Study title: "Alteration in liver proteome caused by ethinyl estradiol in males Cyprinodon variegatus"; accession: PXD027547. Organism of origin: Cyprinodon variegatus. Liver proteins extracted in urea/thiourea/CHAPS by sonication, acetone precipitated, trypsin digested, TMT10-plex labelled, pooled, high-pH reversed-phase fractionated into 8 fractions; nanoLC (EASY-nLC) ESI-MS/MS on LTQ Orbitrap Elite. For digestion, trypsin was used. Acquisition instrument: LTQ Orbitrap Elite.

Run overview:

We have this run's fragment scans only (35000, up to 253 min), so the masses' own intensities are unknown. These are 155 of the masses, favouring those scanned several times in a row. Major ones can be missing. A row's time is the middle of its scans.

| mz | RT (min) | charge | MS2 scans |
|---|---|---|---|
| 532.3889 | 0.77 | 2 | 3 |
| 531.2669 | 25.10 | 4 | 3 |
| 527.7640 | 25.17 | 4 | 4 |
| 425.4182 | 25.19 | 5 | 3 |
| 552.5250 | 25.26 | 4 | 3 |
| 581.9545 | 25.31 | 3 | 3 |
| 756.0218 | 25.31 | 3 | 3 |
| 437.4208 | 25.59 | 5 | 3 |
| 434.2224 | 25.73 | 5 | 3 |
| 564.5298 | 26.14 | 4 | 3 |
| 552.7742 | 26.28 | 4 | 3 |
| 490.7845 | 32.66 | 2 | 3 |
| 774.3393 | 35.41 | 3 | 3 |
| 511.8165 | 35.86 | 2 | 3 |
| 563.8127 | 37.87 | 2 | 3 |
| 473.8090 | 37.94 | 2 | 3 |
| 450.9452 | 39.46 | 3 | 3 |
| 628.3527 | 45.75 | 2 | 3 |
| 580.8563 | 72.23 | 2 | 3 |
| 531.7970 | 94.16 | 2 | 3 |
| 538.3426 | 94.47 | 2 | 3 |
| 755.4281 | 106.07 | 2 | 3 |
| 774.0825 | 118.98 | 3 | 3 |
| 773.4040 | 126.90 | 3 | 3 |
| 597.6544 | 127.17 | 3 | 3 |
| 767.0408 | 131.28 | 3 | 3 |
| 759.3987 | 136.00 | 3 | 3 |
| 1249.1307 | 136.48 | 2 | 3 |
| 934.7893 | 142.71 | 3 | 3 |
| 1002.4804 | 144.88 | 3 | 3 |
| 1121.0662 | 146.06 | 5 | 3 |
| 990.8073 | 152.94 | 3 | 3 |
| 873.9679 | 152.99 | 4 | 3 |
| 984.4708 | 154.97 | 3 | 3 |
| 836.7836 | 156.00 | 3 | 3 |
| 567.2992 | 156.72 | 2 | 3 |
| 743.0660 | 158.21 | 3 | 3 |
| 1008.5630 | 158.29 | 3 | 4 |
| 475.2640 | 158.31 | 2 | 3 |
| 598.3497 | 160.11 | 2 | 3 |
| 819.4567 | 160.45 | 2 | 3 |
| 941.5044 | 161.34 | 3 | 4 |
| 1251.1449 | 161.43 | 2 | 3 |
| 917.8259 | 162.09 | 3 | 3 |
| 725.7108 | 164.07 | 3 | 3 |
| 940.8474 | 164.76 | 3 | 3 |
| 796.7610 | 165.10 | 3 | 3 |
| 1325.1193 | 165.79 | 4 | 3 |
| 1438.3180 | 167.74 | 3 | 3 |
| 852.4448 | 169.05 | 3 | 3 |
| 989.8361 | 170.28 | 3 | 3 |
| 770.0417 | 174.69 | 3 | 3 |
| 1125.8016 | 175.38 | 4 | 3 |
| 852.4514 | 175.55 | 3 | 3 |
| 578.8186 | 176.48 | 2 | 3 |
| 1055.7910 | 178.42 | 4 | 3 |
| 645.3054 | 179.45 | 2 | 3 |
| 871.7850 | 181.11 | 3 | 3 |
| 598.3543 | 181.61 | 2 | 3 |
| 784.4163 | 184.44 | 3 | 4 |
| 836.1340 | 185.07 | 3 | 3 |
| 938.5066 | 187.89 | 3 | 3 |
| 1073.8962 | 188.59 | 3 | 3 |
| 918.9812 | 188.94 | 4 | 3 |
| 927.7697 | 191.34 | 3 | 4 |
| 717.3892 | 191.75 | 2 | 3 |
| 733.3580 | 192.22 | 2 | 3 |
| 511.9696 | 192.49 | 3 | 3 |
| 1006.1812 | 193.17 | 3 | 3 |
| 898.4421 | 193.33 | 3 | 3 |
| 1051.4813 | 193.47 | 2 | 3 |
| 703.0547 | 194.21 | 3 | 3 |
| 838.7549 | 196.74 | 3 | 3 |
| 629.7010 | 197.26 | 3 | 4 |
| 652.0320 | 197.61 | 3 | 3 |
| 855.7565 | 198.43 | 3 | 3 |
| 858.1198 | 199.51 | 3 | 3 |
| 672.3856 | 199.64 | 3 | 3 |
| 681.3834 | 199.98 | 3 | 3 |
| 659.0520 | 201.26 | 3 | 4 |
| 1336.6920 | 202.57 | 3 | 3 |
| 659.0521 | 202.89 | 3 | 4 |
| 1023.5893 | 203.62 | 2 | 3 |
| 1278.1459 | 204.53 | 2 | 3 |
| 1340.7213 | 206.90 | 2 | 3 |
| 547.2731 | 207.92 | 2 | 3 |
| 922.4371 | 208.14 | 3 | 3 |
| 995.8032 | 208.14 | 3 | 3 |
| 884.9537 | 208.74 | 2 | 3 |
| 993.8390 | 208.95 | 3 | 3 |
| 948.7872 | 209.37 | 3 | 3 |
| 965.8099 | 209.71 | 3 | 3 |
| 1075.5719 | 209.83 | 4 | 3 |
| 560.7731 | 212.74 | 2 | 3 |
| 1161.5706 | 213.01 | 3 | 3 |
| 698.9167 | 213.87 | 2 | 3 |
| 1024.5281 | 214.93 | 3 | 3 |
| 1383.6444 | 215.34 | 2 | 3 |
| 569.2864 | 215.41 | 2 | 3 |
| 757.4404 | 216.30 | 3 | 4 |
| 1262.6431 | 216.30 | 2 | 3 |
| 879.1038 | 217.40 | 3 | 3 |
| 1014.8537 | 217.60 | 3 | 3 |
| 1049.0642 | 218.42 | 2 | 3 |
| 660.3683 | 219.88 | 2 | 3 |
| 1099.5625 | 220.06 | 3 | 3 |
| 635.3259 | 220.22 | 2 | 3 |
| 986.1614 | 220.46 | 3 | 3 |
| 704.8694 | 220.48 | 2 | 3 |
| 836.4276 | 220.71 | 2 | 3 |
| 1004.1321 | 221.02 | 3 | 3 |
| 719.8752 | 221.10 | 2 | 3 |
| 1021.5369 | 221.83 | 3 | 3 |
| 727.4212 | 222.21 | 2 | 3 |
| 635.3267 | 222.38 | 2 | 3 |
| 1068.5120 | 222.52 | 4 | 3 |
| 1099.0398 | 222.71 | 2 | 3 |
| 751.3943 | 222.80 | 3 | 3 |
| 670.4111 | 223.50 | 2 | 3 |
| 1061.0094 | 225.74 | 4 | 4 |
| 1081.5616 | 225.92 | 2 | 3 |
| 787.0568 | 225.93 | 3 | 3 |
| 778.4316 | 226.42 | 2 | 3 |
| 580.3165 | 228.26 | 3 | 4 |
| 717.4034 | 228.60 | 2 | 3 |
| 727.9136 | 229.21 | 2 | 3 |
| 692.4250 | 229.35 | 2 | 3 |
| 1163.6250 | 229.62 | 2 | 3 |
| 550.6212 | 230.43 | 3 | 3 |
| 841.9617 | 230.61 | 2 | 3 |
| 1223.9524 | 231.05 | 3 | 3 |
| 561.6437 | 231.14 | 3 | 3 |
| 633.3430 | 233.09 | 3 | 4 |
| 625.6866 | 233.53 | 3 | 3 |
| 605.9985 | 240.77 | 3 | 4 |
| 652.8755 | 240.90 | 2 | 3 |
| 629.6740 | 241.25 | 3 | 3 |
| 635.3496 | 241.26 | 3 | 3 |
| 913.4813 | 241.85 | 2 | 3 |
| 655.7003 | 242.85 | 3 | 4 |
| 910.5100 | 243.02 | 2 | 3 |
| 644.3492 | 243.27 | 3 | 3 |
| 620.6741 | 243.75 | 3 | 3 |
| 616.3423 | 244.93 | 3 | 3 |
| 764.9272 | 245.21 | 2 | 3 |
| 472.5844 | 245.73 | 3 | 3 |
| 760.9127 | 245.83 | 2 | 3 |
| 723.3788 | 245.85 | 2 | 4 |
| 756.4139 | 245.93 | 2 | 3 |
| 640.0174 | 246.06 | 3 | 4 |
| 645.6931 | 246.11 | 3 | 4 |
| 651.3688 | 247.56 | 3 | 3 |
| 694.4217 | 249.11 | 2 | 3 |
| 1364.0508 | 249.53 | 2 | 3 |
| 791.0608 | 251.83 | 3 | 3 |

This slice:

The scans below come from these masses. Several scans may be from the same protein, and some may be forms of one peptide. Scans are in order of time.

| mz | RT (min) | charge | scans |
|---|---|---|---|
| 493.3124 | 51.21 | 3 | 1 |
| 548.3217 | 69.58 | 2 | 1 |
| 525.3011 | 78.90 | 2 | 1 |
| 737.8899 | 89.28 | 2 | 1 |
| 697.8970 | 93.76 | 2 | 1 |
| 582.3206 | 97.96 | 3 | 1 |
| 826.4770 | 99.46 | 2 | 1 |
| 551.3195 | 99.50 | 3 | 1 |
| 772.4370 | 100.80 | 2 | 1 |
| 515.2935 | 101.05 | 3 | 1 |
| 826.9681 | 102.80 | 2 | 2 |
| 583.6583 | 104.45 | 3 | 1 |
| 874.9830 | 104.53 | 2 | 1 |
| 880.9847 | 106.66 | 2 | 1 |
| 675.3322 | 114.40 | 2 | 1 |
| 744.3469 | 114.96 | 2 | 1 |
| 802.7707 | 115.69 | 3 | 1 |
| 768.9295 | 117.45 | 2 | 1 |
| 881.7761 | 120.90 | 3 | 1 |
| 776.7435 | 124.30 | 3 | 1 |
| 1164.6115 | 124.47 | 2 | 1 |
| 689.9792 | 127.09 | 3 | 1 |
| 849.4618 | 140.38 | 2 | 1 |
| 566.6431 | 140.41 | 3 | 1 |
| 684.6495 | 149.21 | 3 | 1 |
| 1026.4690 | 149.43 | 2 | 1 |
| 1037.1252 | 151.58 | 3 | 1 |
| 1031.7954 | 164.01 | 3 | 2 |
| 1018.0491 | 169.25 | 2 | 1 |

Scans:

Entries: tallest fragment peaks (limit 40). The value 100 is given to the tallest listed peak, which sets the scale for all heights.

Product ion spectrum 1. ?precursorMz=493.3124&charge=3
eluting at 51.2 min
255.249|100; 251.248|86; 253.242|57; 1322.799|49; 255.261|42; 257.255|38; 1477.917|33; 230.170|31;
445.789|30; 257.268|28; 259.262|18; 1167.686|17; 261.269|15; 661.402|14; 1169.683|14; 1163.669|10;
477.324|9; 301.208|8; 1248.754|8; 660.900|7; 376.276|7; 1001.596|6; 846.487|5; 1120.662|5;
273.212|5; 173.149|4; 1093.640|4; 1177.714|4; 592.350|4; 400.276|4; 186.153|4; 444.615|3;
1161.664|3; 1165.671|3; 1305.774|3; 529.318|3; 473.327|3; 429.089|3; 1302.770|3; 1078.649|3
Peak identities: 376.276: y1 +K[TMT6plex], 477.324: y2 +T, 592.350: y3 +D, 1078.649: y5 +EK[TMT6plex], 1177.714: y6 +V, 301.208: b1 +[TMT6plex]-A, 400.276: b2 +V, 529.318: b3 +E, 1001.596: b5 +K[TMT6plex]D, 273.212: a1, 1477.917: parent, 230.170: intact tag
Proposed peptide: [TMT6plex]-AVEK[TMT6plex]DTK[TMT6plex]
Conf.: strong, 90%
Close rivals: none found
Source protein: Flavin-containing monooxygenase (A0A3Q2DPN1)

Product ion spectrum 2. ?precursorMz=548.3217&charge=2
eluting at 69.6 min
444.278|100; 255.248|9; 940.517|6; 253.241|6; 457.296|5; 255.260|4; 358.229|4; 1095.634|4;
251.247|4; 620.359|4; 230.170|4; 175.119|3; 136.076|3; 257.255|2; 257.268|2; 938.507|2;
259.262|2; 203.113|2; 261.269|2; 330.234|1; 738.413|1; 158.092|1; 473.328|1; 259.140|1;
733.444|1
Peak identities: 175.119: y1 +R, 738.413: y6, 358.229: b1 +[TMT6plex]-Q, 457.296: b2 +V, 620.359: b3 +Y, 733.444: b4 +L, 158.092: y1-NH3, 259.140: y2-NH3, 330.234: a1, 1095.634: parent, 136.076: immonium Y, 230.170: intact tag
Proposed peptide: [TMT6plex]-QVYLSTR
Conf.: strong, 90%
Close rivals: none found
Source protein: Flavin-containing monooxygenase (A0A3Q2DPN1)

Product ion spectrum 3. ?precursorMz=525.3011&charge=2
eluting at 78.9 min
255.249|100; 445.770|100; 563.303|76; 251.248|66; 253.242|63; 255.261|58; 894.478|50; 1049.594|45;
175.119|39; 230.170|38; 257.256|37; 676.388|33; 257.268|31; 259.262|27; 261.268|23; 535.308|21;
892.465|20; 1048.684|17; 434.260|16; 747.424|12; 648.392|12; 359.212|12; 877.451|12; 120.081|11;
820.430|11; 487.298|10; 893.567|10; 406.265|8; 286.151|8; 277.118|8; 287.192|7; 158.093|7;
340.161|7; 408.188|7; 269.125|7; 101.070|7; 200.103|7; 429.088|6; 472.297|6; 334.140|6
Peak identities: 175.119: y1 +R, 487.298: y4 +IAQ, 287.192: b1 +[TMT6plex]-G, 434.260: b2 +F, 563.303: b3 +E, 676.388: b4 +I, 747.424: b5 +A, 158.093: y1-NH3, 286.151: y2-NH3, 406.265: a2, 535.308: a3, 648.392: a4, 1049.594: parent, 101.070: immonium Q, 120.081: immonium F, 230.170: intact tag
Proposed peptide: [TMT6plex]-GFEIAQR
Conf.: very strong, 99%
Close rivals: none found
Source protein: Acyl-CoA dehydrogenase family member 11 (A0A3Q2DNG6)

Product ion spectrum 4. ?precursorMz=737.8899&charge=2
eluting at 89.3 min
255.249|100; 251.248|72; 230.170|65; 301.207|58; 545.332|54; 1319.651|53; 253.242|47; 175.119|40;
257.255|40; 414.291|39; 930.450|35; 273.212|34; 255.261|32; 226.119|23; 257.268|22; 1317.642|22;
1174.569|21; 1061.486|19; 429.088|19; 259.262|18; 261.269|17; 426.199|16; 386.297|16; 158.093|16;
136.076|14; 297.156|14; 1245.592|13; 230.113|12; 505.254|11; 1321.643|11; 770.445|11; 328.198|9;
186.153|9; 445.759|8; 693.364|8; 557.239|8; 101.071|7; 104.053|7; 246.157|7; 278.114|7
Peak identities: 175.119: y1 +R, 246.157: y2 +A, 505.254: y4 +MQ, 930.450: y8, 1061.486: y9 +M, 1174.569: y10 +I, 301.207: b1 +[TMT6plex]-A, 414.291: b2 +I, 545.332: b3 +M, 770.445: b5 +PQ, 158.093: y1-NH3, 273.212: a1, 386.297: a2, 297.156: int(PQA), 426.199: int(PQAE), 557.239: int(PQAEM), 101.071: immonium Q, 104.053: immonium M, 230.170: intact tag
Proposed peptide: [TMT6plex]-AIMPQAEMQAR
Conf.: very strong, 99%
Close rivals: none found
Source protein: Flavin-containing monooxygenase (A0A3Q2DPN1)

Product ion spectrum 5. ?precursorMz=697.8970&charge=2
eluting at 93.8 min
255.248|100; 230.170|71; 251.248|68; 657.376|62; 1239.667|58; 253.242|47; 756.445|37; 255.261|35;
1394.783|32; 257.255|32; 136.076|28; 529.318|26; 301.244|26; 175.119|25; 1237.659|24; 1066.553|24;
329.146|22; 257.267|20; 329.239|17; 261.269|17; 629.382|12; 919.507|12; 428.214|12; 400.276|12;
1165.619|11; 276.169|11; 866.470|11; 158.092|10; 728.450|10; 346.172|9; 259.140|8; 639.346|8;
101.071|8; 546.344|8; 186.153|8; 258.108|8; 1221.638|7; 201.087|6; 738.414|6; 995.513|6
Relative to scan 2, the neutral mass is about 299.15 Da heavier. Recurring here: scan 2's y1 and y6. Moved by the same mass: scan 2's b1 to 657.376 (b4 here), b2 to 756.445 (b5 here), b3 to 919.507 (b6 here).
Peak identities: 175.119: y1 +R, 276.169: y2 +T, 639.346: y5 +YLS, 738.414: y6 +V, 866.470: y7 +Q, 995.513: y8 +E, 1066.553: y9 +A, 329.239: b1 +[TMT6plex]-V, 400.276: b2 +A, 529.318: b3 +E, 657.376: b4 +Q, 756.445: b5 +V, 919.507: b6 +Y, 158.092: y1-NH3, 259.140: y2-NH3, 346.172: y3-NH3, 301.244: a1, 629.382: a4, 728.450: a5, 1394.783: parent, 329.146: int(AEQ), 428.214: int(AEQV), 101.071: immonium Q, 136.076: immonium Y, 230.170: intact tag
Proposed peptide: [TMT6plex]-VAEQVYLSTR
Conf.: very strong, 99%
Close rivals: none found
Source protein: Flavin-containing monooxygenase (A0A3Q2DPN1)

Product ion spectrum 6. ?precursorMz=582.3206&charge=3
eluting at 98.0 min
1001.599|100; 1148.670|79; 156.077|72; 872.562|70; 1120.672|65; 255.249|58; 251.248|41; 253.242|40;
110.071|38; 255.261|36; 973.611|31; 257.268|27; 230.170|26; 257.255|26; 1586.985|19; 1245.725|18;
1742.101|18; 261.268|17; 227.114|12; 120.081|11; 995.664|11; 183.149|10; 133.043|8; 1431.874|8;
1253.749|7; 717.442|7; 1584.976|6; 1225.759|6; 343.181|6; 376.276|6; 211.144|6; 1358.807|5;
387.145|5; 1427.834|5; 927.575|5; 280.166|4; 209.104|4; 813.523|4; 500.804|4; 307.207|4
Peak identities: 156.077: y1 +H, 227.114: y2 +A, 387.145: y3 +C[Carbamidomethyl], 872.562: b4, 1001.599: b5 +E, 1148.670: b6 +F, 1245.725: b7 +P, 1358.807: b8 +L, 209.104: y2-H2O, 973.611: a5, 1120.672: a6, 183.149: int(PL-CO), 211.144: int(PL), 110.071: immonium H, 120.081: immonium F, 133.043: immonium C(cam), 230.170: intact tag
Proposed peptide: [TMT6plex]-AK[TMT6plex]VDEFPLC[Carbamidomethyl]AH
Conf.: very strong, 99%
Close rivals: none found
Source protein: Ribosomal protein L10 (A0A3Q2E1S8)

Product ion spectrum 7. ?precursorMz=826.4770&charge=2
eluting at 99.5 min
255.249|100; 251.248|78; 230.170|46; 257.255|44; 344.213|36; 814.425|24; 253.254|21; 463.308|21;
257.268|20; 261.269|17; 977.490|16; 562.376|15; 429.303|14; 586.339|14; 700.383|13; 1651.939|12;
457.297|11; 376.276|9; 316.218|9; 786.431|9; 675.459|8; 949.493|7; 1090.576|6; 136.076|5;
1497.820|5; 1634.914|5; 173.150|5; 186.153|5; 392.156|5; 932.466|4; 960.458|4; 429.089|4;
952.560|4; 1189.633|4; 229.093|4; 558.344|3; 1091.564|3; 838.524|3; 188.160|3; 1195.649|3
Peak identities: 376.276: y1 +K[TMT6plex], 463.308: y2 +S, 562.376: y3 +V, 675.459: y4 +I, 838.524: y5 +Y, 952.560: y6 +N, 1195.649: y8 +EN, 344.213: b1 +[TMT6plex]-N, 457.297: b2 +I, 586.339: b3 +E, 700.383: b4 +N, 814.425: b5 +N, 977.490: b6 +Y, 1090.576: b7 +I, 1189.633: b8 +V, 960.458: b6-NH3, 316.218: a1, 429.303: a2, 558.344: a3, 786.431: a5, 949.493: a6, 1651.939: parent, 392.156: int(NNY), 136.076: immonium Y, 230.170: intact tag
Proposed peptide: [TMT6plex]-NIENNYIVSK[TMT6plex]
Conf.: very strong, 99%
Close rivals: none found
Source protein: a variant or close relative of Flavin-containing monooxygenase (A0A3Q2DPN1)

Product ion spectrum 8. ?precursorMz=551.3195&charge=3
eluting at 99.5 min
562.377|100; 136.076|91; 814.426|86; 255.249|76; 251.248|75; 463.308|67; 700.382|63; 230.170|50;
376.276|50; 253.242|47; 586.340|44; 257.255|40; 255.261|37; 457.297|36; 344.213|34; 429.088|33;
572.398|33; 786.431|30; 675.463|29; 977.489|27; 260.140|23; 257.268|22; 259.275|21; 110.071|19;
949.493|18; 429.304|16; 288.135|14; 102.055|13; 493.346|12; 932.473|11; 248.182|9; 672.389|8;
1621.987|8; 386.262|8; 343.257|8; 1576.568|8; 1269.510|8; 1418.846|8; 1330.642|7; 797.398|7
Same neutral mass as scan 7, at another charge and at about the same time. The peaks in common include that scan's b3, b4, b5, b6, y1, y2, y3 and y4.
Peak identities: 376.276: y1 +K[TMT6plex], 463.308: y2 +S, 562.377: y3 +V, 675.463: y4 +I, 344.213: b1 +[TMT6plex]-N, 457.297: b2 +I, 586.340: b3 +E, 700.382: b4 +N, 814.426: b5 +N, 977.489: b6 +Y, 797.398: b5-NH3, 429.304: a2, 672.389: a4, 786.431: a5, 949.493: a6, 102.055: immonium E, 136.076: immonium Y, 230.170: intact tag
Proposed peptide: [TMT6plex]-NIENNYIVSK[TMT6plex]
Conf.: very strong, 99%
Close rivals: none found
Source protein: a variant or close relative of Flavin-containing monooxygenase (A0A3Q2DPN1)

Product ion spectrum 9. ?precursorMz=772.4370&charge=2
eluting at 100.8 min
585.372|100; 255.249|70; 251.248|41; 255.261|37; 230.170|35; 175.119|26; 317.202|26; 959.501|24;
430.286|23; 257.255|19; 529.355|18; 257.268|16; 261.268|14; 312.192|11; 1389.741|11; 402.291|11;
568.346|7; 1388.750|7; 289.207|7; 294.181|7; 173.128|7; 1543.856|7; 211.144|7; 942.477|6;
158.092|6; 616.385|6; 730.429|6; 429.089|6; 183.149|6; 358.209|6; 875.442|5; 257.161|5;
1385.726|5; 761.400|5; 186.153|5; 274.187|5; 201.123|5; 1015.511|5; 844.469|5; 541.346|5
Peak identities: 175.119: y1 +R, 274.187: y2 +V, 585.372: y5 +PLT, 1015.511: y9, 317.202: b1 +[TMT6plex]-S, 430.286: b2 +L, 529.355: b3 +V, 616.385: b4 +S, 730.429: b5 +N, 844.469: b6 +N, 959.501: b7 +D, 158.092: y1-NH3, 257.161: y2-NH3, 358.209: y3-NH3, 568.346: y5-NH3, 942.477: b7-NH3, 289.207: a1, 402.291: a2, 1543.856: parent, 173.128: int(TV-CO), 183.149: int(PL-CO), 201.123: int(TV), 211.144: int(PL), 294.181: int(PLT-H2O), 312.192: int(PLT), 230.170: intact tag
Proposed peptide: [TMT6plex]-SLVSNNDPLTVR
Conf.: very strong, 99%
Close rivals: none found
Source protein: Acyl-CoA dehydrogenase family member 11 (A0A3Q2DNG6)

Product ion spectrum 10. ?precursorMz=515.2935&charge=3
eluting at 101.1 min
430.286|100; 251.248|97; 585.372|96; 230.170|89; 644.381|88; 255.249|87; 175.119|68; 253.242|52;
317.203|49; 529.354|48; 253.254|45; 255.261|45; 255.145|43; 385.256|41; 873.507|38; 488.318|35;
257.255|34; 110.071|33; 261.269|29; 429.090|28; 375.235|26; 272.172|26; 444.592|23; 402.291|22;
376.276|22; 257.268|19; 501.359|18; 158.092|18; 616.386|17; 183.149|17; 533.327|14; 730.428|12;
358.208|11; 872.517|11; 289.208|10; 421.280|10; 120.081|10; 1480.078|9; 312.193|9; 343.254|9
The same neutral mass as scan 9, at another charge and at about the same time. The peaks in common include that scan's b1, b2, b3, b4, b5, y1 and y5.
Peak identities: 175.119: y1 +R, 375.235: y3 +TV, 488.318: y4 +L, 585.372: y5 +P, 317.203: b1 +[TMT6plex]-S, 430.286: b2 +L, 529.354: b3 +V, 616.386: b4 +S, 730.428: b5 +N, 158.092: y1-NH3, 358.208: y3-NH3, 289.208: a1, 402.291: a2, 501.359: a3, 312.193: int(PLT), 230.170: intact tag
Proposed peptide: [TMT6plex]-SLVSNNDPLTVR
Conf.: very strong, 99%
Close rivals: none found
Source protein: Acyl-CoA dehydrogenase family member 11 (A0A3Q2DNG6)

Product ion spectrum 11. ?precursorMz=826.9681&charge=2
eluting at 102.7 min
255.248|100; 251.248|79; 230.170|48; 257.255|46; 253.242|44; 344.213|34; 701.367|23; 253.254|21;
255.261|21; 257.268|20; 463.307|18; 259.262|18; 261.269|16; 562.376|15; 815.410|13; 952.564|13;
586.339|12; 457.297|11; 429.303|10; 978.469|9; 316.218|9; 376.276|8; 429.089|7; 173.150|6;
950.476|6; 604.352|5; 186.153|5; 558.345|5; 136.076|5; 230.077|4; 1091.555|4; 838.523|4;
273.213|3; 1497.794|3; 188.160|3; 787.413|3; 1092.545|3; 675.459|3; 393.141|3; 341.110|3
Compared with scan 7, this peptide measures about 0.98 Da heavier. The peaks in common include that scan's b2, b3, y1, y2, y3, y4, y5 and y6. Moved by the same mass: that scan's b4 to 701.367, b5 to 815.410, b6 to 978.469, b7 to 1091.555.
Peak identities: 376.276: y1 +K[TMT6plex], 463.307: y2 +S, 562.376: y3 +V, 675.459: y4 +I, 838.523: y5 +Y, 952.564: y6 +N, 344.213: b1 +[TMT6plex]-N, 457.297: b2 +I, 586.339: b3 +E, 701.367: b4 +N[Deamidated], 815.410: b5 +N, 978.469: b6 +Y, 1091.555: b7 +I, 316.218: a1, 429.303: a2, 558.345: a3, 787.413: a5, 950.476: a6, 393.141: int(N[Deamidated]NY), 136.076: immonium Y, 230.170: intact tag
Proposed peptide: [TMT6plex]-NIEN[Deamidated]NYIVSK[TMT6plex]
Conf.: very strong, 99%
Close rivals: none found
Source protein: a variant or close relative of Flavin-containing monooxygenase (A0A3Q2DPN1)

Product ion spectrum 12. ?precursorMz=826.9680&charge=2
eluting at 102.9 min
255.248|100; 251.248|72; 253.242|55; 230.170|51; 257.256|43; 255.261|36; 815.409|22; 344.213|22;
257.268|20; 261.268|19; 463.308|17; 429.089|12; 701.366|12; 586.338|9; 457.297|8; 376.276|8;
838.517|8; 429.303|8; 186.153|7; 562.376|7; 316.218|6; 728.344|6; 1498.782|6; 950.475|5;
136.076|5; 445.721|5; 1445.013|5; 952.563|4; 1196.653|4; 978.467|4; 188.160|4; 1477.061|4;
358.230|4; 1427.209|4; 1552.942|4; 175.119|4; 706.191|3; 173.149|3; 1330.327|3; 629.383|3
Same precursor as scan 11 and at about the same time. Recurring here: that scan's b4, b5, b6, y1, y2, y3, y5 and y6.
Peak identities: 376.276: y1 +K[TMT6plex], 463.308: y2 +S, 562.376: y3 +V, 838.517: y5 +YI, 952.563: y6 +N, 344.213: b1 +[TMT6plex]-N, 457.297: b2 +I, 586.338: b3 +E, 701.366: b4 +N[Deamidated], 815.409: b5 +N, 978.467: b6 +Y, 316.218: a1, 429.303: a2, 950.475: a6, 136.076: immonium Y, 230.170: intact tag
Proposed peptide: [TMT6plex]-NIEN[Deamidated]NYIVSK[TMT6plex]
Conf.: very strong, 99%
Close rivals: none found
Source protein: a variant or close relative of Flavin-containing monooxygenase (A0A3Q2DPN1)

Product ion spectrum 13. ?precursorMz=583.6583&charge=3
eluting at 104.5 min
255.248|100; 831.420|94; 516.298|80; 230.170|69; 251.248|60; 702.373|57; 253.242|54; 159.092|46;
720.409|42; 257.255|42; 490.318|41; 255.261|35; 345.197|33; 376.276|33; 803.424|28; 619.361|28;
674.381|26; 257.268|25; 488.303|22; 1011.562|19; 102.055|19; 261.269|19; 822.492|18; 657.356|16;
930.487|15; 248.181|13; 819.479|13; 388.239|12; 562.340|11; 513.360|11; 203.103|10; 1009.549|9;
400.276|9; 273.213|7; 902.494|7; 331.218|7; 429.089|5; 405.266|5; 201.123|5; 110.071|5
Peak identities: 376.276: y1 +K[TMT6plex], 490.318: y2 +N, 619.361: y3 +E, 720.409: y4 +T, 819.479: y5 +V, 331.218: b1 +[TMT6plex]-T, 388.239: b2 +G, 516.298: b3 +Q, 702.373: b4 +W, 831.420: b5 +E, 930.487: b6 +V, 488.303: a3, 674.381: a4, 803.424: a5, 902.494: a6, 201.123: int(VT), 102.055: immonium E, 159.092: immonium W, 230.170: intact tag
Proposed peptide: [TMT6plex]-TGQWEVVTENK[TMT6plex]
Conf.: very strong, 99%
Close rivals: none found
Source protein: Flavin-containing monooxygenase (A0A3Q2DPN1)

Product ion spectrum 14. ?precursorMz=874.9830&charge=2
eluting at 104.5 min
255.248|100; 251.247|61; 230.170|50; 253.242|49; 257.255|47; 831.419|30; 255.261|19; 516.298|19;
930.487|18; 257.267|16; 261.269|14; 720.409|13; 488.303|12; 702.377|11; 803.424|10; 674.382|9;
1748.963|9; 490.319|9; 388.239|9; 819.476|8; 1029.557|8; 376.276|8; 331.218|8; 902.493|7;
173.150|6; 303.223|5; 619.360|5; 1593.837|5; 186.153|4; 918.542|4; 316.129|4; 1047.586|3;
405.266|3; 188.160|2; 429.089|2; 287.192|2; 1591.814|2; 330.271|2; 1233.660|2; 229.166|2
Same neutral mass as scan 13, at another charge and at about the same time. Recurring here: scan 13's b4, b5, b6, y1, y2, y3, y4 and y5.
Peak identities: 376.276: y1 +K[TMT6plex], 490.319: y2 +N, 619.360: y3 +E, 720.409: y4 +T, 819.476: y5 +V, 918.542: y6 +V, 1047.586: y7 +E, 1233.660: y8 +W, 331.218: b1 +[TMT6plex]-T, 388.239: b2 +G, 516.298: b3 +Q, 702.377: b4 +W, 831.419: b5 +E, 930.487: b6 +V, 1029.557: b7 +V, 303.223: a1, 488.303: a3, 674.382: a4, 803.424: a5, 902.493: a6, 1748.963: parent, 230.170: intact tag
Proposed peptide: [TMT6plex]-TGQWEVVTENK[TMT6plex]
Conf.: very strong, 99%
Close rivals: none found
Source protein: Flavin-containing monooxygenase (A0A3Q2DPN1)

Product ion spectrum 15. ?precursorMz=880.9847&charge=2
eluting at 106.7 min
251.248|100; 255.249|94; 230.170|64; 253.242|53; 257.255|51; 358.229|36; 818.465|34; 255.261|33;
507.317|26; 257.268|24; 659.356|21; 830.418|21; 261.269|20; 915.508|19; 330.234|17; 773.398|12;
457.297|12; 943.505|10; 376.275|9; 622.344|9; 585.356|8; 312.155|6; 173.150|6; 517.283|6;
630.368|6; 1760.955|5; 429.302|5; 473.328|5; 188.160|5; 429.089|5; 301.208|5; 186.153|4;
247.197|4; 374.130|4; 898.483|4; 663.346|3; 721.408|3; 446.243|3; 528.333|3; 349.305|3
Peak identities: 376.275: y1 +K[TMT6plex], 507.317: y2 +M, 622.344: y3 +D, 721.408: y4 +V, 818.465: y5 +P, 358.229: b1 +[TMT6plex]-Q, 457.297: b2 +V, 659.356: b4 +SD, 773.398: b5 +N, 830.418: b6 +G, 943.505: b7 +L, 330.234: a1, 429.302: a2, 915.508: a7, 1760.955: parent, 312.155: int(PVD), 374.130: int(SDNG), 230.170: intact tag
Proposed peptide: [TMT6plex]-QVSDNGLPVDMK[TMT6plex]
Conf.: very strong, 99%
Close rivals: none found
Source protein: a variant or close relative of Flavin-containing monooxygenase (A0A3Q2DPN1)

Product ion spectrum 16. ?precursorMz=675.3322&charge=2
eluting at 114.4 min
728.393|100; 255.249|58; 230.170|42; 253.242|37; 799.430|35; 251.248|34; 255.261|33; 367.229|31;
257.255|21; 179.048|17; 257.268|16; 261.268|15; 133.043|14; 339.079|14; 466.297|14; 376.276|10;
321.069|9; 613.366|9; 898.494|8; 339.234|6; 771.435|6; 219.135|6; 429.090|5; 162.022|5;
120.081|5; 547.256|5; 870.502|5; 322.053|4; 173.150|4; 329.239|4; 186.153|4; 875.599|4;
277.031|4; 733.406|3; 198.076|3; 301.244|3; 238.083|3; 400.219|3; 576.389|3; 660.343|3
Peak identities: 179.048: y1 +C[Carbamidomethyl], 339.079: y2 +C[Carbamidomethyl], 367.229: b1 +[TMT6plex]-H, 466.297: b2 +V, 613.366: b3 +F, 728.393: b4 +D, 799.430: b5 +A, 400.219: b5++, 898.494: b6 +V, 321.069: y2-H2O, 339.234: a1, 771.435: a5, 870.502: a6, 120.081: immonium F, 133.043: immonium C(cam), 230.170: intact tag
Proposed peptide: [TMT6plex]-HVFDAVIC[Carbamidomethyl]C[Carbamidomethyl]
Conf.: very strong, 99%
Close rivals: none found
Source protein: Flavin-containing monooxygenase (A0A3Q2DPN1)

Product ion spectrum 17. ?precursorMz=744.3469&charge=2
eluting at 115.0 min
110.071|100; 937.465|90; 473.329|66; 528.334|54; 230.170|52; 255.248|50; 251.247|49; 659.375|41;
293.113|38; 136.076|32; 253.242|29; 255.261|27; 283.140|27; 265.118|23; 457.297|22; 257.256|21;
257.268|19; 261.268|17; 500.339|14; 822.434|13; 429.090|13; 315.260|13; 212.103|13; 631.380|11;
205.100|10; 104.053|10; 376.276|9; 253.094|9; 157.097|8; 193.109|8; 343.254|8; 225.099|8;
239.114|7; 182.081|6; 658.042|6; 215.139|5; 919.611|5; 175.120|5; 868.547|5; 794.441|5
Peak identities: 182.081: y1 +Y, 343.254: b1 +[TMT6plex]-L, 457.297: b2 +N, 528.334: b3 +A, 659.375: b4 +M, 822.434: b5 +Y, 937.465: b6 +D, 315.260: a1, 500.339: a3, 631.380: a4, 794.441: a5, 225.099: int(DH-CO), 239.114: int(HT), 253.094: int(DH), 104.053: immonium M, 110.071: immonium H, 136.076: immonium Y, 230.170: intact tag
Proposed peptide: [TMT6plex]-LNAMYDHTMY
Conf.: very strong, 99%
Close rivals: none found
Source protein: a variant or close relative of Flavin-containing monooxygenase (A0A3Q2DPN1)

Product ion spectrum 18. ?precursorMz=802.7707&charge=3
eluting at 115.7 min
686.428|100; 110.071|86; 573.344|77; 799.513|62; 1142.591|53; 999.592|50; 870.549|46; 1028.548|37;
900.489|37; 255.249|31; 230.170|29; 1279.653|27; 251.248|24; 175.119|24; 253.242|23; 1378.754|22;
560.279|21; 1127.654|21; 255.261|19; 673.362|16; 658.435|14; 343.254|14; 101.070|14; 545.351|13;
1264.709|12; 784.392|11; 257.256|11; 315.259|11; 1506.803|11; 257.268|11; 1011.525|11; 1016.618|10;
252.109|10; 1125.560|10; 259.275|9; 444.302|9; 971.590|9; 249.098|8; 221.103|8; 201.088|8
Peak identities: 175.119: y1 +R, 560.279: y5, 673.362: y6 +L, 900.489: y8 +VQ, 1028.548: y9 +Q, 1142.591: y10 +N, 1279.653: y11 +H, 343.254: b1 +[TMT6plex]-L, 444.302: b2 +T, 573.344: b3 +E, 686.428: b4 +I, 799.513: b5 +L, 870.549: b6 +A, 999.592: b7 +E, 1127.654: b8 +Q, 1264.709: b9 +H, 1378.754: b10 +N, 1506.803: b11 +Q, 784.392: y7-NH3, 1011.525: y9-NH3, 1125.560: y10-NH3, 315.259: a1, 545.351: a3, 658.435: a4, 201.088: int(AE), 252.109: int(HN), 101.070: immonium Q, 110.071: immonium H, 230.170: intact tag
Proposed peptide: [TMT6plex]-LTEILAEQHNQVQLGQAER
Conf.: very strong, 99%
Close rivals: none found
Source protein: Ubiquinone biosynthesis protein (A0A3Q2D909)

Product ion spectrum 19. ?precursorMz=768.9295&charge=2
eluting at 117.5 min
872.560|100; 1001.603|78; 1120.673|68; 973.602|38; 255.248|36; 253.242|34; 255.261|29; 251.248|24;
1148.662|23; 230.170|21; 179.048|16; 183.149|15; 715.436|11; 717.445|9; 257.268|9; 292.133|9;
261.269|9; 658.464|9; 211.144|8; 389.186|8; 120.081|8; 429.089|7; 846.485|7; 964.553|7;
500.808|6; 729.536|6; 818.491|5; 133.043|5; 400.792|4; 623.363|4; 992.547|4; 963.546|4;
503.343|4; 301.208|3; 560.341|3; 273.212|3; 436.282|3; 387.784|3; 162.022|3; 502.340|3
Compared with scan 6, the neutral mass is about 208.10 Da lighter. Shared peaks include that scan's b4, b5 and b6. Shifted by that mass: that scan's y3 to 179.048 (y1 here).
Peak identities: 179.048: y1 +C[Carbamidomethyl], 292.133: y2 +L, 389.186: y3 +P, 301.208: b1 +[TMT6plex]-A, 658.464: b2 +K[TMT6plex], 872.560: b4 +VD, 1001.603: b5 +E, 1148.662: b6 +F, 623.363: b7++ +P, 273.212: a1, 729.536: a3, 973.602: a5, 1120.673: a6, 183.149: int(PL-CO), 211.144: int(PL), 120.081: immonium F, 133.043: immonium C(cam), 230.170: intact tag
Proposed peptide: [TMT6plex]-AK[TMT6plex]VDEFPLC[Carbamidomethyl]
Conf.: very strong, 99%
Close rivals: none found
Source protein: Ribosomal protein L10 (A0A3Q2E1S8)

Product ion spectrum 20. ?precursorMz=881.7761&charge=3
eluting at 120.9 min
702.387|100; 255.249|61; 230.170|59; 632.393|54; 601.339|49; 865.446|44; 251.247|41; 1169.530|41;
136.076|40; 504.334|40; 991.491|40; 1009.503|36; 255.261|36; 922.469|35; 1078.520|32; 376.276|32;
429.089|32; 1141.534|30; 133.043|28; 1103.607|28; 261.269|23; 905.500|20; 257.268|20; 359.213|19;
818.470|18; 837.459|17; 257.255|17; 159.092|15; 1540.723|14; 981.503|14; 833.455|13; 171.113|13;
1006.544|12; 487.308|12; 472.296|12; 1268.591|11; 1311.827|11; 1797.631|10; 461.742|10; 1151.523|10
Peak identities: 376.276: y1 +K[TMT6plex], 504.334: y2 +Q, 632.393: y3 +Q, 818.470: y4 +W, 905.500: y5 +S, 1006.544: y6 +T, 1103.607: y7 +P, 359.213: b1 +[TMT6plex]-E, 472.296: b2 +L, 601.339: b3 +E, 702.387: b4 +T, 865.446: b5 +Y, 922.469: b6 +G, 1009.503: b7 +S, 1169.530: b8 +C[Carbamidomethyl], 1268.591: b9 +V, 1540.723: b12 +ASN, 487.308: y2-NH3, 991.491: b7-H2O, 1151.523: b8-H2O, 837.459: a5, 981.503: a7, 1141.534: a8, 171.113: int(VA), 133.043: immonium C(cam), 136.076: immonium Y, 159.092: immonium W, 230.170: intact tag
Proposed peptide: [TMT6plex]-ELETYGSC[Carbamidomethyl]VASNPTSWQQK[TMT6plex]
Conf.: very strong, 99%
Close rivals: none found
Source protein: Coiled-coil-helix-coiled-coil-helix domain containing 5 (A0A3Q2C6B0)

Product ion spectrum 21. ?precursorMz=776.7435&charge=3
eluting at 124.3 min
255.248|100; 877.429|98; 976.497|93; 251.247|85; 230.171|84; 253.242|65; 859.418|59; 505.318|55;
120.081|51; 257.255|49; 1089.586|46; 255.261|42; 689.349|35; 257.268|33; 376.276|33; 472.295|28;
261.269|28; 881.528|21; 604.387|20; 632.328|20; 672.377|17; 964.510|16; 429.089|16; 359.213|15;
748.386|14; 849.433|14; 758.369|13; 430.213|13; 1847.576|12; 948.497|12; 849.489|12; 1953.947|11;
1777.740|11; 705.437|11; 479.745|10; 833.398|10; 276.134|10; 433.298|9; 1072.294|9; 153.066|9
Peak identities: 376.276: y1 +K[TMT6plex], 505.318: y2 +E, 604.387: y3 +V, 705.437: y4 +T, 849.489: y6 +GS, 964.510: y7 +D, 359.213: b1 +[TMT6plex]-E, 472.295: b2 +I, 632.328: b3 +C[Carbamidomethyl], 689.349: b4 +G, 877.429: b6 +ST, 976.497: b7 +V, 1089.586: b8 +I, 758.369: b5-H2O, 859.418: b6-H2O, 849.433: a6, 948.497: a7, 276.134: int(FQ), 120.081: immonium F, 230.171: intact tag
Proposed peptide: [TMT6plex]-EIC[Carbamidomethyl]GSTVIFQDGSTVEK[TMT6plex]
Conf.: very strong, 99%
Close rivals: none found
Source protein: a variant or close relative of Flavin-containing monooxygenase (A0A3Q2DPN1)

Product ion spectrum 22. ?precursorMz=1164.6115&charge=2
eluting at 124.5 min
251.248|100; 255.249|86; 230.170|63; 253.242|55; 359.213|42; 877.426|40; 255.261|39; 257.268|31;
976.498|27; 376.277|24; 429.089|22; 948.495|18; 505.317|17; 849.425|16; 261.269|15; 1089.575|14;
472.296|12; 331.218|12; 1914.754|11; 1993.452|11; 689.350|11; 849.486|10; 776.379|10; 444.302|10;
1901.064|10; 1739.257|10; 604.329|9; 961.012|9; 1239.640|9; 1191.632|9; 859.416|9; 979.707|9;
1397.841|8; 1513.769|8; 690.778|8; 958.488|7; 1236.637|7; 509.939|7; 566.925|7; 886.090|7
The same neutral mass as scan 21, at another charge and at about the same time. The peaks in common include scan 21's b2, b4, b6, b7, b8, y1, y2 and y6.
Peak identities: 376.277: y1 +K[TMT6plex], 505.317: y2 +E, 849.486: y6, 1239.640: y9 +FQD, 359.213: b1 +[TMT6plex]-E, 472.296: b2 +I, 689.350: b4 +C[Carbamidomethyl]G, 776.379: b5 +S, 877.426: b6 +T, 976.498: b7 +V, 1089.575: b8 +I, 1236.637: b9 +F, 859.416: b6-H2O, 958.488: b7-H2O, 331.218: a1, 444.302: a2, 604.329: a3, 948.495: a7, 230.170: intact tag
Proposed peptide: [TMT6plex]-EIC[Carbamidomethyl]GSTVIFQDGSTVEK[TMT6plex]
Conf.: very strong, 99%
Close rivals: none found
Source protein: a variant or close relative of Flavin-containing monooxygenase (A0A3Q2DPN1)

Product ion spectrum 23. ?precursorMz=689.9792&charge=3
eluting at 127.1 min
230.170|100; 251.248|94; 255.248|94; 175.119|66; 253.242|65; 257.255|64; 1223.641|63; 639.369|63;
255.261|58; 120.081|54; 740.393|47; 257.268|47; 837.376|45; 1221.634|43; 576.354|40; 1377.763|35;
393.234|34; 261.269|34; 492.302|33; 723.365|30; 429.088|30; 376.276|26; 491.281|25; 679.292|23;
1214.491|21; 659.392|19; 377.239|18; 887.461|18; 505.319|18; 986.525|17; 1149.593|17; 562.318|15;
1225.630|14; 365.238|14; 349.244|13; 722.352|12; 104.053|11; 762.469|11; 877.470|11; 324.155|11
Peak identities: 376.276: y1 +K[TMT6plex], 505.319: y2 +E, 576.354: y3 +A, 377.239: b1 +[TMT6plex]-F, 491.281: b2 +N, 562.318: b3 +A, 722.352: b4 +C[Carbamidomethyl], 837.376: b5 +D, 1214.491: b8 +FDD, 659.392: y4-CH4SO, 349.244: a1, 104.053: immonium M, 120.081: immonium F, 230.170: intact tag
Proposed peptide: [TMT6plex]-FNAC[Carbamidomethyl]DFDDMM[Oxidation]AEK[TMT6plex]
Conf.: weak, 60%
Close rivals: [TMT6plex]-FNAC[Carbamidomethyl]DFDDM[Oxidation]MAEK[TMT6plex] [weak, 40%]
The doubt is over which residue is modified.
Source protein: Ribosomal protein L10 (A0A3Q2E1S8)

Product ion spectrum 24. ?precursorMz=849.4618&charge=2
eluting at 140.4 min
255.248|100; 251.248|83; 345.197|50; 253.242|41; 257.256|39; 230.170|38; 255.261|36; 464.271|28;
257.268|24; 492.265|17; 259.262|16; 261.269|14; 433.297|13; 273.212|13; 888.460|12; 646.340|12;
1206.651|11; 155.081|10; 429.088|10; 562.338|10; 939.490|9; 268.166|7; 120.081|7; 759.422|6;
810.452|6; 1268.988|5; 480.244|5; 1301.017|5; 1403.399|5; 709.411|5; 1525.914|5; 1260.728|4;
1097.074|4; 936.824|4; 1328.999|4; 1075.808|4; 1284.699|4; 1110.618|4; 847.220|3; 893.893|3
Peak identities: 433.297: y2 +GK[TMT6plex], 562.338: y3 +E, 709.411: y4 +F, 810.452: y5 +T, 939.490: y6 +E, 1206.651: y9 +PGI, 345.197: b1 +[TMT6plex]-D, 492.265: b2 +F, 646.340: b4 +PG, 759.422: b5 +I, 888.460: b6 +E, 464.271: a2, 268.166: int(PGI), 120.081: immonium F, 230.170: intact tag
Proposed peptide: [TMT6plex]-DFPGIETFEGK[TMT6plex]
Conf.: very strong, 99%
Close rivals: none found
Source protein: Flavin-containing monooxygenase (A0A3Q2DPN1)

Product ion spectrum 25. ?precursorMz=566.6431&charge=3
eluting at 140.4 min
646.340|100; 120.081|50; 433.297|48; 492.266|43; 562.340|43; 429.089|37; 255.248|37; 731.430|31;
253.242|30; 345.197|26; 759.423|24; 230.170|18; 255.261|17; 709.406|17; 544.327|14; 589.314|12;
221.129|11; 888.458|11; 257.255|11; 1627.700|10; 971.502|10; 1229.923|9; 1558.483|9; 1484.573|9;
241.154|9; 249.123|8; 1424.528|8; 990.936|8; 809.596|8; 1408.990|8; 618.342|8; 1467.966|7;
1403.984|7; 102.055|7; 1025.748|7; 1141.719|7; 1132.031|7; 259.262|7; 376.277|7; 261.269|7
Same neutral mass as scan 24, in a different charge state and at about the same time. The peaks in common include scan 24's b1, b2, b4, b5, b6, y2, y3 and y4.
Peak identities: 376.277: y1 +K[TMT6plex], 433.297: y2 +G, 562.340: y3 +E, 709.406: y4 +F, 345.197: b1 +[TMT6plex]-D, 492.266: b2 +F, 589.314: b3 +P, 646.340: b4 +G, 759.423: b5 +I, 888.458: b6 +E, 544.327: y3-H2O, 971.502: b7-H2O, 618.342: a4, 731.430: a5, 221.129: int(TF-CO), 249.123: int(TF), 102.055: immonium E, 120.081: immonium F, 230.170: intact tag
Proposed peptide: [TMT6plex]-DFPGIETFEGK[TMT6plex]
Conf.: very strong, 99%
Close rivals: none found
Source protein: Flavin-containing monooxygenase (A0A3Q2DPN1)

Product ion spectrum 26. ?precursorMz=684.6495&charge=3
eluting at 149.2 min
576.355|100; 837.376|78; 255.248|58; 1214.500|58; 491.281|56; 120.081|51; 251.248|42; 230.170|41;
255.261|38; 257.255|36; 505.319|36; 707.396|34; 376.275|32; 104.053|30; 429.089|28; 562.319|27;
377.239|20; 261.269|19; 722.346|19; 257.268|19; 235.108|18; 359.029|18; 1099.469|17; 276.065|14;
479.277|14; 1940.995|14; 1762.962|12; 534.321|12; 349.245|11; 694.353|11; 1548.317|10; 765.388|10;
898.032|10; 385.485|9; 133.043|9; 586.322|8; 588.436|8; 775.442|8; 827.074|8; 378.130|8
Peak identities: 376.275: y1 +K[TMT6plex], 505.319: y2 +E, 576.355: y3 +A, 707.396: y4 +M, 377.239: b1 +[TMT6plex]-F, 491.281: b2 +N, 562.319: b3 +A, 722.346: b4 +C[Carbamidomethyl], 837.376: b5 +D, 1099.469: b7 +FD, 1214.500: b8 +D, 349.245: a1, 534.321: a3, 694.353: a4, 276.065: int(C[Carbamidomethyl]D), 378.130: int(DFD), 104.053: immonium M, 120.081: immonium F, 133.043: immonium C(cam), 230.170: intact tag
Proposed peptide: [TMT6plex]-FNAC[Carbamidomethyl]DFDDMMAEK[TMT6plex]
Conf.: very strong, 99%
Close rivals: none found
Source protein: Ribosomal protein L10 (A0A3Q2E1S8)

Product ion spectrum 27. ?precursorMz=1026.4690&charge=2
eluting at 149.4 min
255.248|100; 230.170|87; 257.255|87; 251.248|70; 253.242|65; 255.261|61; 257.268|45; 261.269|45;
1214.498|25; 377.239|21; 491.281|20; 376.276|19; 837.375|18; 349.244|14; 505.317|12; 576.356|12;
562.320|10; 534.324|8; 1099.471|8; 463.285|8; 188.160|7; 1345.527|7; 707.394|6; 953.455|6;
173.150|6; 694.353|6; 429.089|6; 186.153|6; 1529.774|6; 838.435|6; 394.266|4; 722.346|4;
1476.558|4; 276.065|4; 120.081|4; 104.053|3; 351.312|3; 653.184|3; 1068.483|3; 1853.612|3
The same neutral mass as scan 26, in a different charge state and at about the same time. Shared peaks include that scan's b4, b5, b7, b8, y1, y2, y3 and y4.
Peak identities: 376.276: y1 +K[TMT6plex], 505.317: y2 +E, 576.356: y3 +A, 707.394: y4 +M, 838.435: y5 +M, 953.455: y6 +D, 1068.483: y7 +D, 377.239: b1 +[TMT6plex]-F, 491.281: b2 +N, 562.320: b3 +A, 722.346: b4 +C[Carbamidomethyl], 837.375: b5 +D, 1099.471: b7 +FD, 1214.498: b8 +D, 1345.527: b9 +M, 349.244: a1, 463.285: a2, 534.324: a3, 694.353: a4, 104.053: immonium M, 120.081: immonium F, 230.170: intact tag
Proposed peptide: [TMT6plex]-FNAC[Carbamidomethyl]DFDDMMAEK[TMT6plex]
Conf.: very strong, 99%
Close rivals: none found
Source protein: Ribosomal protein L10 (A0A3Q2E1S8)

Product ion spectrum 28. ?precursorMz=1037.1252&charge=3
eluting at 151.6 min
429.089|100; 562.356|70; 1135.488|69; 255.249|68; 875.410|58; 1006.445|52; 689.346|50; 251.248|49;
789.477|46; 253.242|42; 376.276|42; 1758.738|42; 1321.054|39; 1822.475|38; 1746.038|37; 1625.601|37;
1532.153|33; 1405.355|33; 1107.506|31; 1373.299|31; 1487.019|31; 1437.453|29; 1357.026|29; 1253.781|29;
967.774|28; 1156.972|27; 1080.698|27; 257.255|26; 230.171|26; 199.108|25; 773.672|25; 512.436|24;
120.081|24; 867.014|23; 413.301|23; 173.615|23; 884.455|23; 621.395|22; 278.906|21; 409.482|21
Peak identities: 376.276: y1 +K[TMT6plex], 562.356: y2 +W, 789.477: y5 +GGL, 689.346: b4, 875.410: b6 +EG, 1006.445: b7 +M, 1135.488: b8 +E, 1758.738: y13-H2O, 120.081: immonium F, 230.171: intact tag
Proposed peptide: [TMT6plex]-AC[Carbamidomethyl]LDEGMEPTC[Carbamidomethyl]FESSDDM[Oxidation]GGLWK[TMT6plex]
Conf.: strong, 90%
Close rivals: none found
Source protein: a variant or close relative of Flavin-containing monooxygenase (A0A3Q2DPN1)

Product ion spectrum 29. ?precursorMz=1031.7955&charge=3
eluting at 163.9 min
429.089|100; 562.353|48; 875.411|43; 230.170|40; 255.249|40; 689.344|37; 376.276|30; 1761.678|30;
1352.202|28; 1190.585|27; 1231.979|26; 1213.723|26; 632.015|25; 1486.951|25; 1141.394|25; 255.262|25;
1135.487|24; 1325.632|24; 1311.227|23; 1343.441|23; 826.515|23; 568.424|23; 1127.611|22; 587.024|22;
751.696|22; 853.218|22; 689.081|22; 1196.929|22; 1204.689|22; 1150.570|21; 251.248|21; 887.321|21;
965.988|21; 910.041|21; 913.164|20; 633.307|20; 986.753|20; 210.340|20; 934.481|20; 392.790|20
Against scan 28, this peptide measures about 15.99 Da lighter. Shared peaks include scan 28's b4, b6, b8, y1 and y2.
Peak identities: 376.276: y1 +K[TMT6plex], 562.353: y2 +W, 1150.570: y8, 689.344: b4, 875.411: b6 +EG, 1135.487: b8 +ME, 230.170: intact tag
Proposed peptide: [TMT6plex]-AC[Carbamidomethyl]LDEGMEPTC[Carbamidomethyl]FESSDDMGGLWK[TMT6plex]
Conf.: strong, 90%
Close rivals: none found
Source protein: a variant or close relative of Flavin-containing monooxygenase (A0A3Q2DPN1)

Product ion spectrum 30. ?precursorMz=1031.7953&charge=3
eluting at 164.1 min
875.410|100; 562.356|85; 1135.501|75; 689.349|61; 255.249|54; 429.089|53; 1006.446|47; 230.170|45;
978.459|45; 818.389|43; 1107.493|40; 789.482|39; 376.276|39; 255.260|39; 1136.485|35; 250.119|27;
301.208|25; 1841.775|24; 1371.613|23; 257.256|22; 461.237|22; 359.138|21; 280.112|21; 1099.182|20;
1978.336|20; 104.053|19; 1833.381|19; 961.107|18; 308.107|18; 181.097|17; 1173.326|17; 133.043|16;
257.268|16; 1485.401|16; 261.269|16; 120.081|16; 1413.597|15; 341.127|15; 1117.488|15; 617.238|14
The same precursor as scan 29 and at about the same time. Recurring here: scan 29's b4, b6, b8, y1 and y2.
Peak identities: 376.276: y1 +K[TMT6plex], 562.356: y2 +W, 789.482: y5 +GGL, 301.208: b1 +[TMT6plex]-A, 461.237: b2 +C[Carbamidomethyl], 689.349: b4 +LD, 818.389: b5 +E, 875.410: b6 +G, 1006.446: b7 +M, 1135.501: b8 +E, 1117.488: b8-H2O, 978.459: a7, 280.112: int(C[Carbamidomethyl]F-CO), 308.107: int(C[Carbamidomethyl]F), 341.127: int(PTC[Carbamidomethyl]-H2O), 359.138: int(PTC[Carbamidomethyl]), 104.053: immonium M, 120.081: immonium F, 133.043: immonium C(cam), 230.170: intact tag
Proposed peptide: [TMT6plex]-AC[Carbamidomethyl]LDEGMEPTC[Carbamidomethyl]FESSDDMGGLWK[TMT6plex]
Conf.: strong, 90%
Close rivals: none found
Source protein: a variant or close relative of Flavin-containing monooxygenase (A0A3Q2DPN1)

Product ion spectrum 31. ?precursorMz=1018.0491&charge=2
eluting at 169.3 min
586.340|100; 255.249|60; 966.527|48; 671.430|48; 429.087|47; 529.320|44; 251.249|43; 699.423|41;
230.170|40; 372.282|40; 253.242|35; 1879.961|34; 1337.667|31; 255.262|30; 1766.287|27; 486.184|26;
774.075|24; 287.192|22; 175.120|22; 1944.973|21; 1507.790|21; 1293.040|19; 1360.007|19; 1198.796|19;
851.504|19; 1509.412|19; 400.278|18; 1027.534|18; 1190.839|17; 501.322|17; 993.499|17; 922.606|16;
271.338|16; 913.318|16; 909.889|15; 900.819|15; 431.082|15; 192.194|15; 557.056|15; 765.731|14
Peak identities: 175.120: y1 +R, 851.504: y7, 966.527: y8 +D, 287.192: b1 +[TMT6plex]-G, 400.278: b2 +I, 529.320: b3 +E, 586.340: b4 +G, 699.423: b5 +I, 372.282: a2, 501.322: a3, 671.430: a5, 486.184: int(PSADD), 230.170: intact tag
Proposed peptide: [TMT6plex]-GIEGIPSADDLISIYSR
Conf.: very strong, 99%
Close rivals: none found
Source protein: Acyl-CoA dehydrogenase family member 11 (A0A3Q2DNG6)

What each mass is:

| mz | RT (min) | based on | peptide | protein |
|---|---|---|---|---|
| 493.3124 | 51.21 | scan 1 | [TMT6plex]-AVEK[TMT6plex]DTK[TMT6plex] | Flavin-containing monooxygenase (A0A3Q2DPN1) |
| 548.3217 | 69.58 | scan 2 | [TMT6plex]-QVYLSTR | Flavin-containing monooxygenase (A0A3Q2DPN1) |
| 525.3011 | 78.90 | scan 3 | [TMT6plex]-GFEIAQR | Acyl-CoA dehydrogenase family member 11 (A0A3Q2DNG6) |
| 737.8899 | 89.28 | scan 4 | [TMT6plex]-AIMPQAEMQAR | Flavin-containing monooxygenase (A0A3Q2DPN1) |
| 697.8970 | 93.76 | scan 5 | [TMT6plex]-VAEQVYLSTR | Flavin-containing monooxygenase (A0A3Q2DPN1) |
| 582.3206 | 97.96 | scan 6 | [TMT6plex]-AK[TMT6plex]VDEFPLC[Carbamidomethyl]AH | Ribosomal protein L10 (A0A3Q2E1S8) |
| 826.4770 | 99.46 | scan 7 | [TMT6plex]-NIENNYIVSK[TMT6plex] | a variant or close relative of Flavin-containing monooxygenase (A0A3Q2DPN1) |
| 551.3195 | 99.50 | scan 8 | [TMT6plex]-NIENNYIVSK[TMT6plex] | a variant or close relative of Flavin-containing monooxygenase (A0A3Q2DPN1) |
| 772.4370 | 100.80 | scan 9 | [TMT6plex]-SLVSNNDPLTVR | Acyl-CoA dehydrogenase family member 11 (A0A3Q2DNG6) |
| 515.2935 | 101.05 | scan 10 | [TMT6plex]-SLVSNNDPLTVR | Acyl-CoA dehydrogenase family member 11 (A0A3Q2DNG6) |
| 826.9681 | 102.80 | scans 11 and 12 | [TMT6plex]-NIEN[Deamidated]NYIVSK[TMT6plex] | a variant or close relative of Flavin-containing monooxygenase (A0A3Q2DPN1) |
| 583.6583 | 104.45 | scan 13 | [TMT6plex]-TGQWEVVTENK[TMT6plex] | Flavin-containing monooxygenase (A0A3Q2DPN1) |
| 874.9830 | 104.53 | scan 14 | [TMT6plex]-TGQWEVVTENK[TMT6plex] | Flavin-containing monooxygenase (A0A3Q2DPN1) |
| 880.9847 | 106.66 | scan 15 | [TMT6plex]-QVSDNGLPVDMK[TMT6plex] | a variant or close relative of Flavin-containing monooxygenase (A0A3Q2DPN1) |
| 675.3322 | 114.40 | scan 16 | [TMT6plex]-HVFDAVIC[Carbamidomethyl]C[Carbamidomethyl] | Flavin-containing monooxygenase (A0A3Q2DPN1) |
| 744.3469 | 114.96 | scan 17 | [TMT6plex]-LNAMYDHTMY | a variant or close relative of Flavin-containing monooxygenase (A0A3Q2DPN1) |
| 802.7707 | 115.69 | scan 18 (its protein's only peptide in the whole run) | [TMT6plex]-LTEILAEQHNQVQLGQAER | Ubiquinone biosynthesis protein (A0A3Q2D909) (rests on one peptide) |
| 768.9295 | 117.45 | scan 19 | [TMT6plex]-AK[TMT6plex]VDEFPLC[Carbamidomethyl] | Ribosomal protein L10 (A0A3Q2E1S8) |
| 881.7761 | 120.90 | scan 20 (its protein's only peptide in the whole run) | [TMT6plex]-ELETYGSC[Carbamidomethyl]VASNPTSWQQK[TMT6plex] | Coiled-coil-helix-coiled-coil-helix domain containing 5 (A0A3Q2C6B0) (rests on one peptide) |
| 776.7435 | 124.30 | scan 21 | [TMT6plex]-EIC[Carbamidomethyl]GSTVIFQDGSTVEK[TMT6plex] | a variant or close relative of Flavin-containing monooxygenase (A0A3Q2DPN1) |
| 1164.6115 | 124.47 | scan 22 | [TMT6plex]-EIC[Carbamidomethyl]GSTVIFQDGSTVEK[TMT6plex] | a variant or close relative of Flavin-containing monooxygenase (A0A3Q2DPN1) |
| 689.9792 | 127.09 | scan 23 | [TMT6plex]-FNAC[Carbamidomethyl]DFDDMM[Oxidation]AEK[TMT6plex] (site uncertain) | Ribosomal protein L10 (A0A3Q2E1S8) |
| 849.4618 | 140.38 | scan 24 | [TMT6plex]-DFPGIETFEGK[TMT6plex] | Flavin-containing monooxygenase (A0A3Q2DPN1) |
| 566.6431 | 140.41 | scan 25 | [TMT6plex]-DFPGIETFEGK[TMT6plex] | Flavin-containing monooxygenase (A0A3Q2DPN1) |
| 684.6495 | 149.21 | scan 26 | [TMT6plex]-FNAC[Carbamidomethyl]DFDDMMAEK[TMT6plex] | Ribosomal protein L10 (A0A3Q2E1S8) |
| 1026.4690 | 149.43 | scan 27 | [TMT6plex]-FNAC[Carbamidomethyl]DFDDMMAEK[TMT6plex] | Ribosomal protein L10 (A0A3Q2E1S8) |
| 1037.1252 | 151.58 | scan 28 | [TMT6plex]-AC[Carbamidomethyl]LDEGMEPTC[Carbamidomethyl]FESSDDM[Oxidation]GGLWK[TMT6plex] | a variant or close relative of Flavin-containing monooxygenase (A0A3Q2DPN1) |
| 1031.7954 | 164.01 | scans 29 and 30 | [TMT6plex]-AC[Carbamidomethyl]LDEGMEPTC[Carbamidomethyl]FESSDDMGGLWK[TMT6plex] | a variant or close relative of Flavin-containing monooxygenase (A0A3Q2DPN1) |
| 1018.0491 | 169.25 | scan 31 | [TMT6plex]-GIEGIPSADDLISIYSR | Acyl-CoA dehydrogenase family member 11 (A0A3Q2DNG6) |

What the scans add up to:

- Scans 1, 2, 4, 5, 7, 8, 11, 12, 13, 14, 15, 16, 17, 21, 22, 24, 25, 28, 29 and 30: 12 peptides of Flavin-containing monooxygenase (A0A3Q2DPN1) or of its close relatives.
- Scans 3, 9, 10 and 31: 3 peptides of Acyl-CoA dehydrogenase family member 11 (A0A3Q2DNG6). These scans cover residues 32-43, 274-290 and 613-619 of its 773 residues.
- Scans 6, 19, 23, 26 and 27: 3 peptides of Ribosomal protein L10 (A0A3Q2E1S8). These scans cover residues 41-51 and 176-188 of its 215 residues.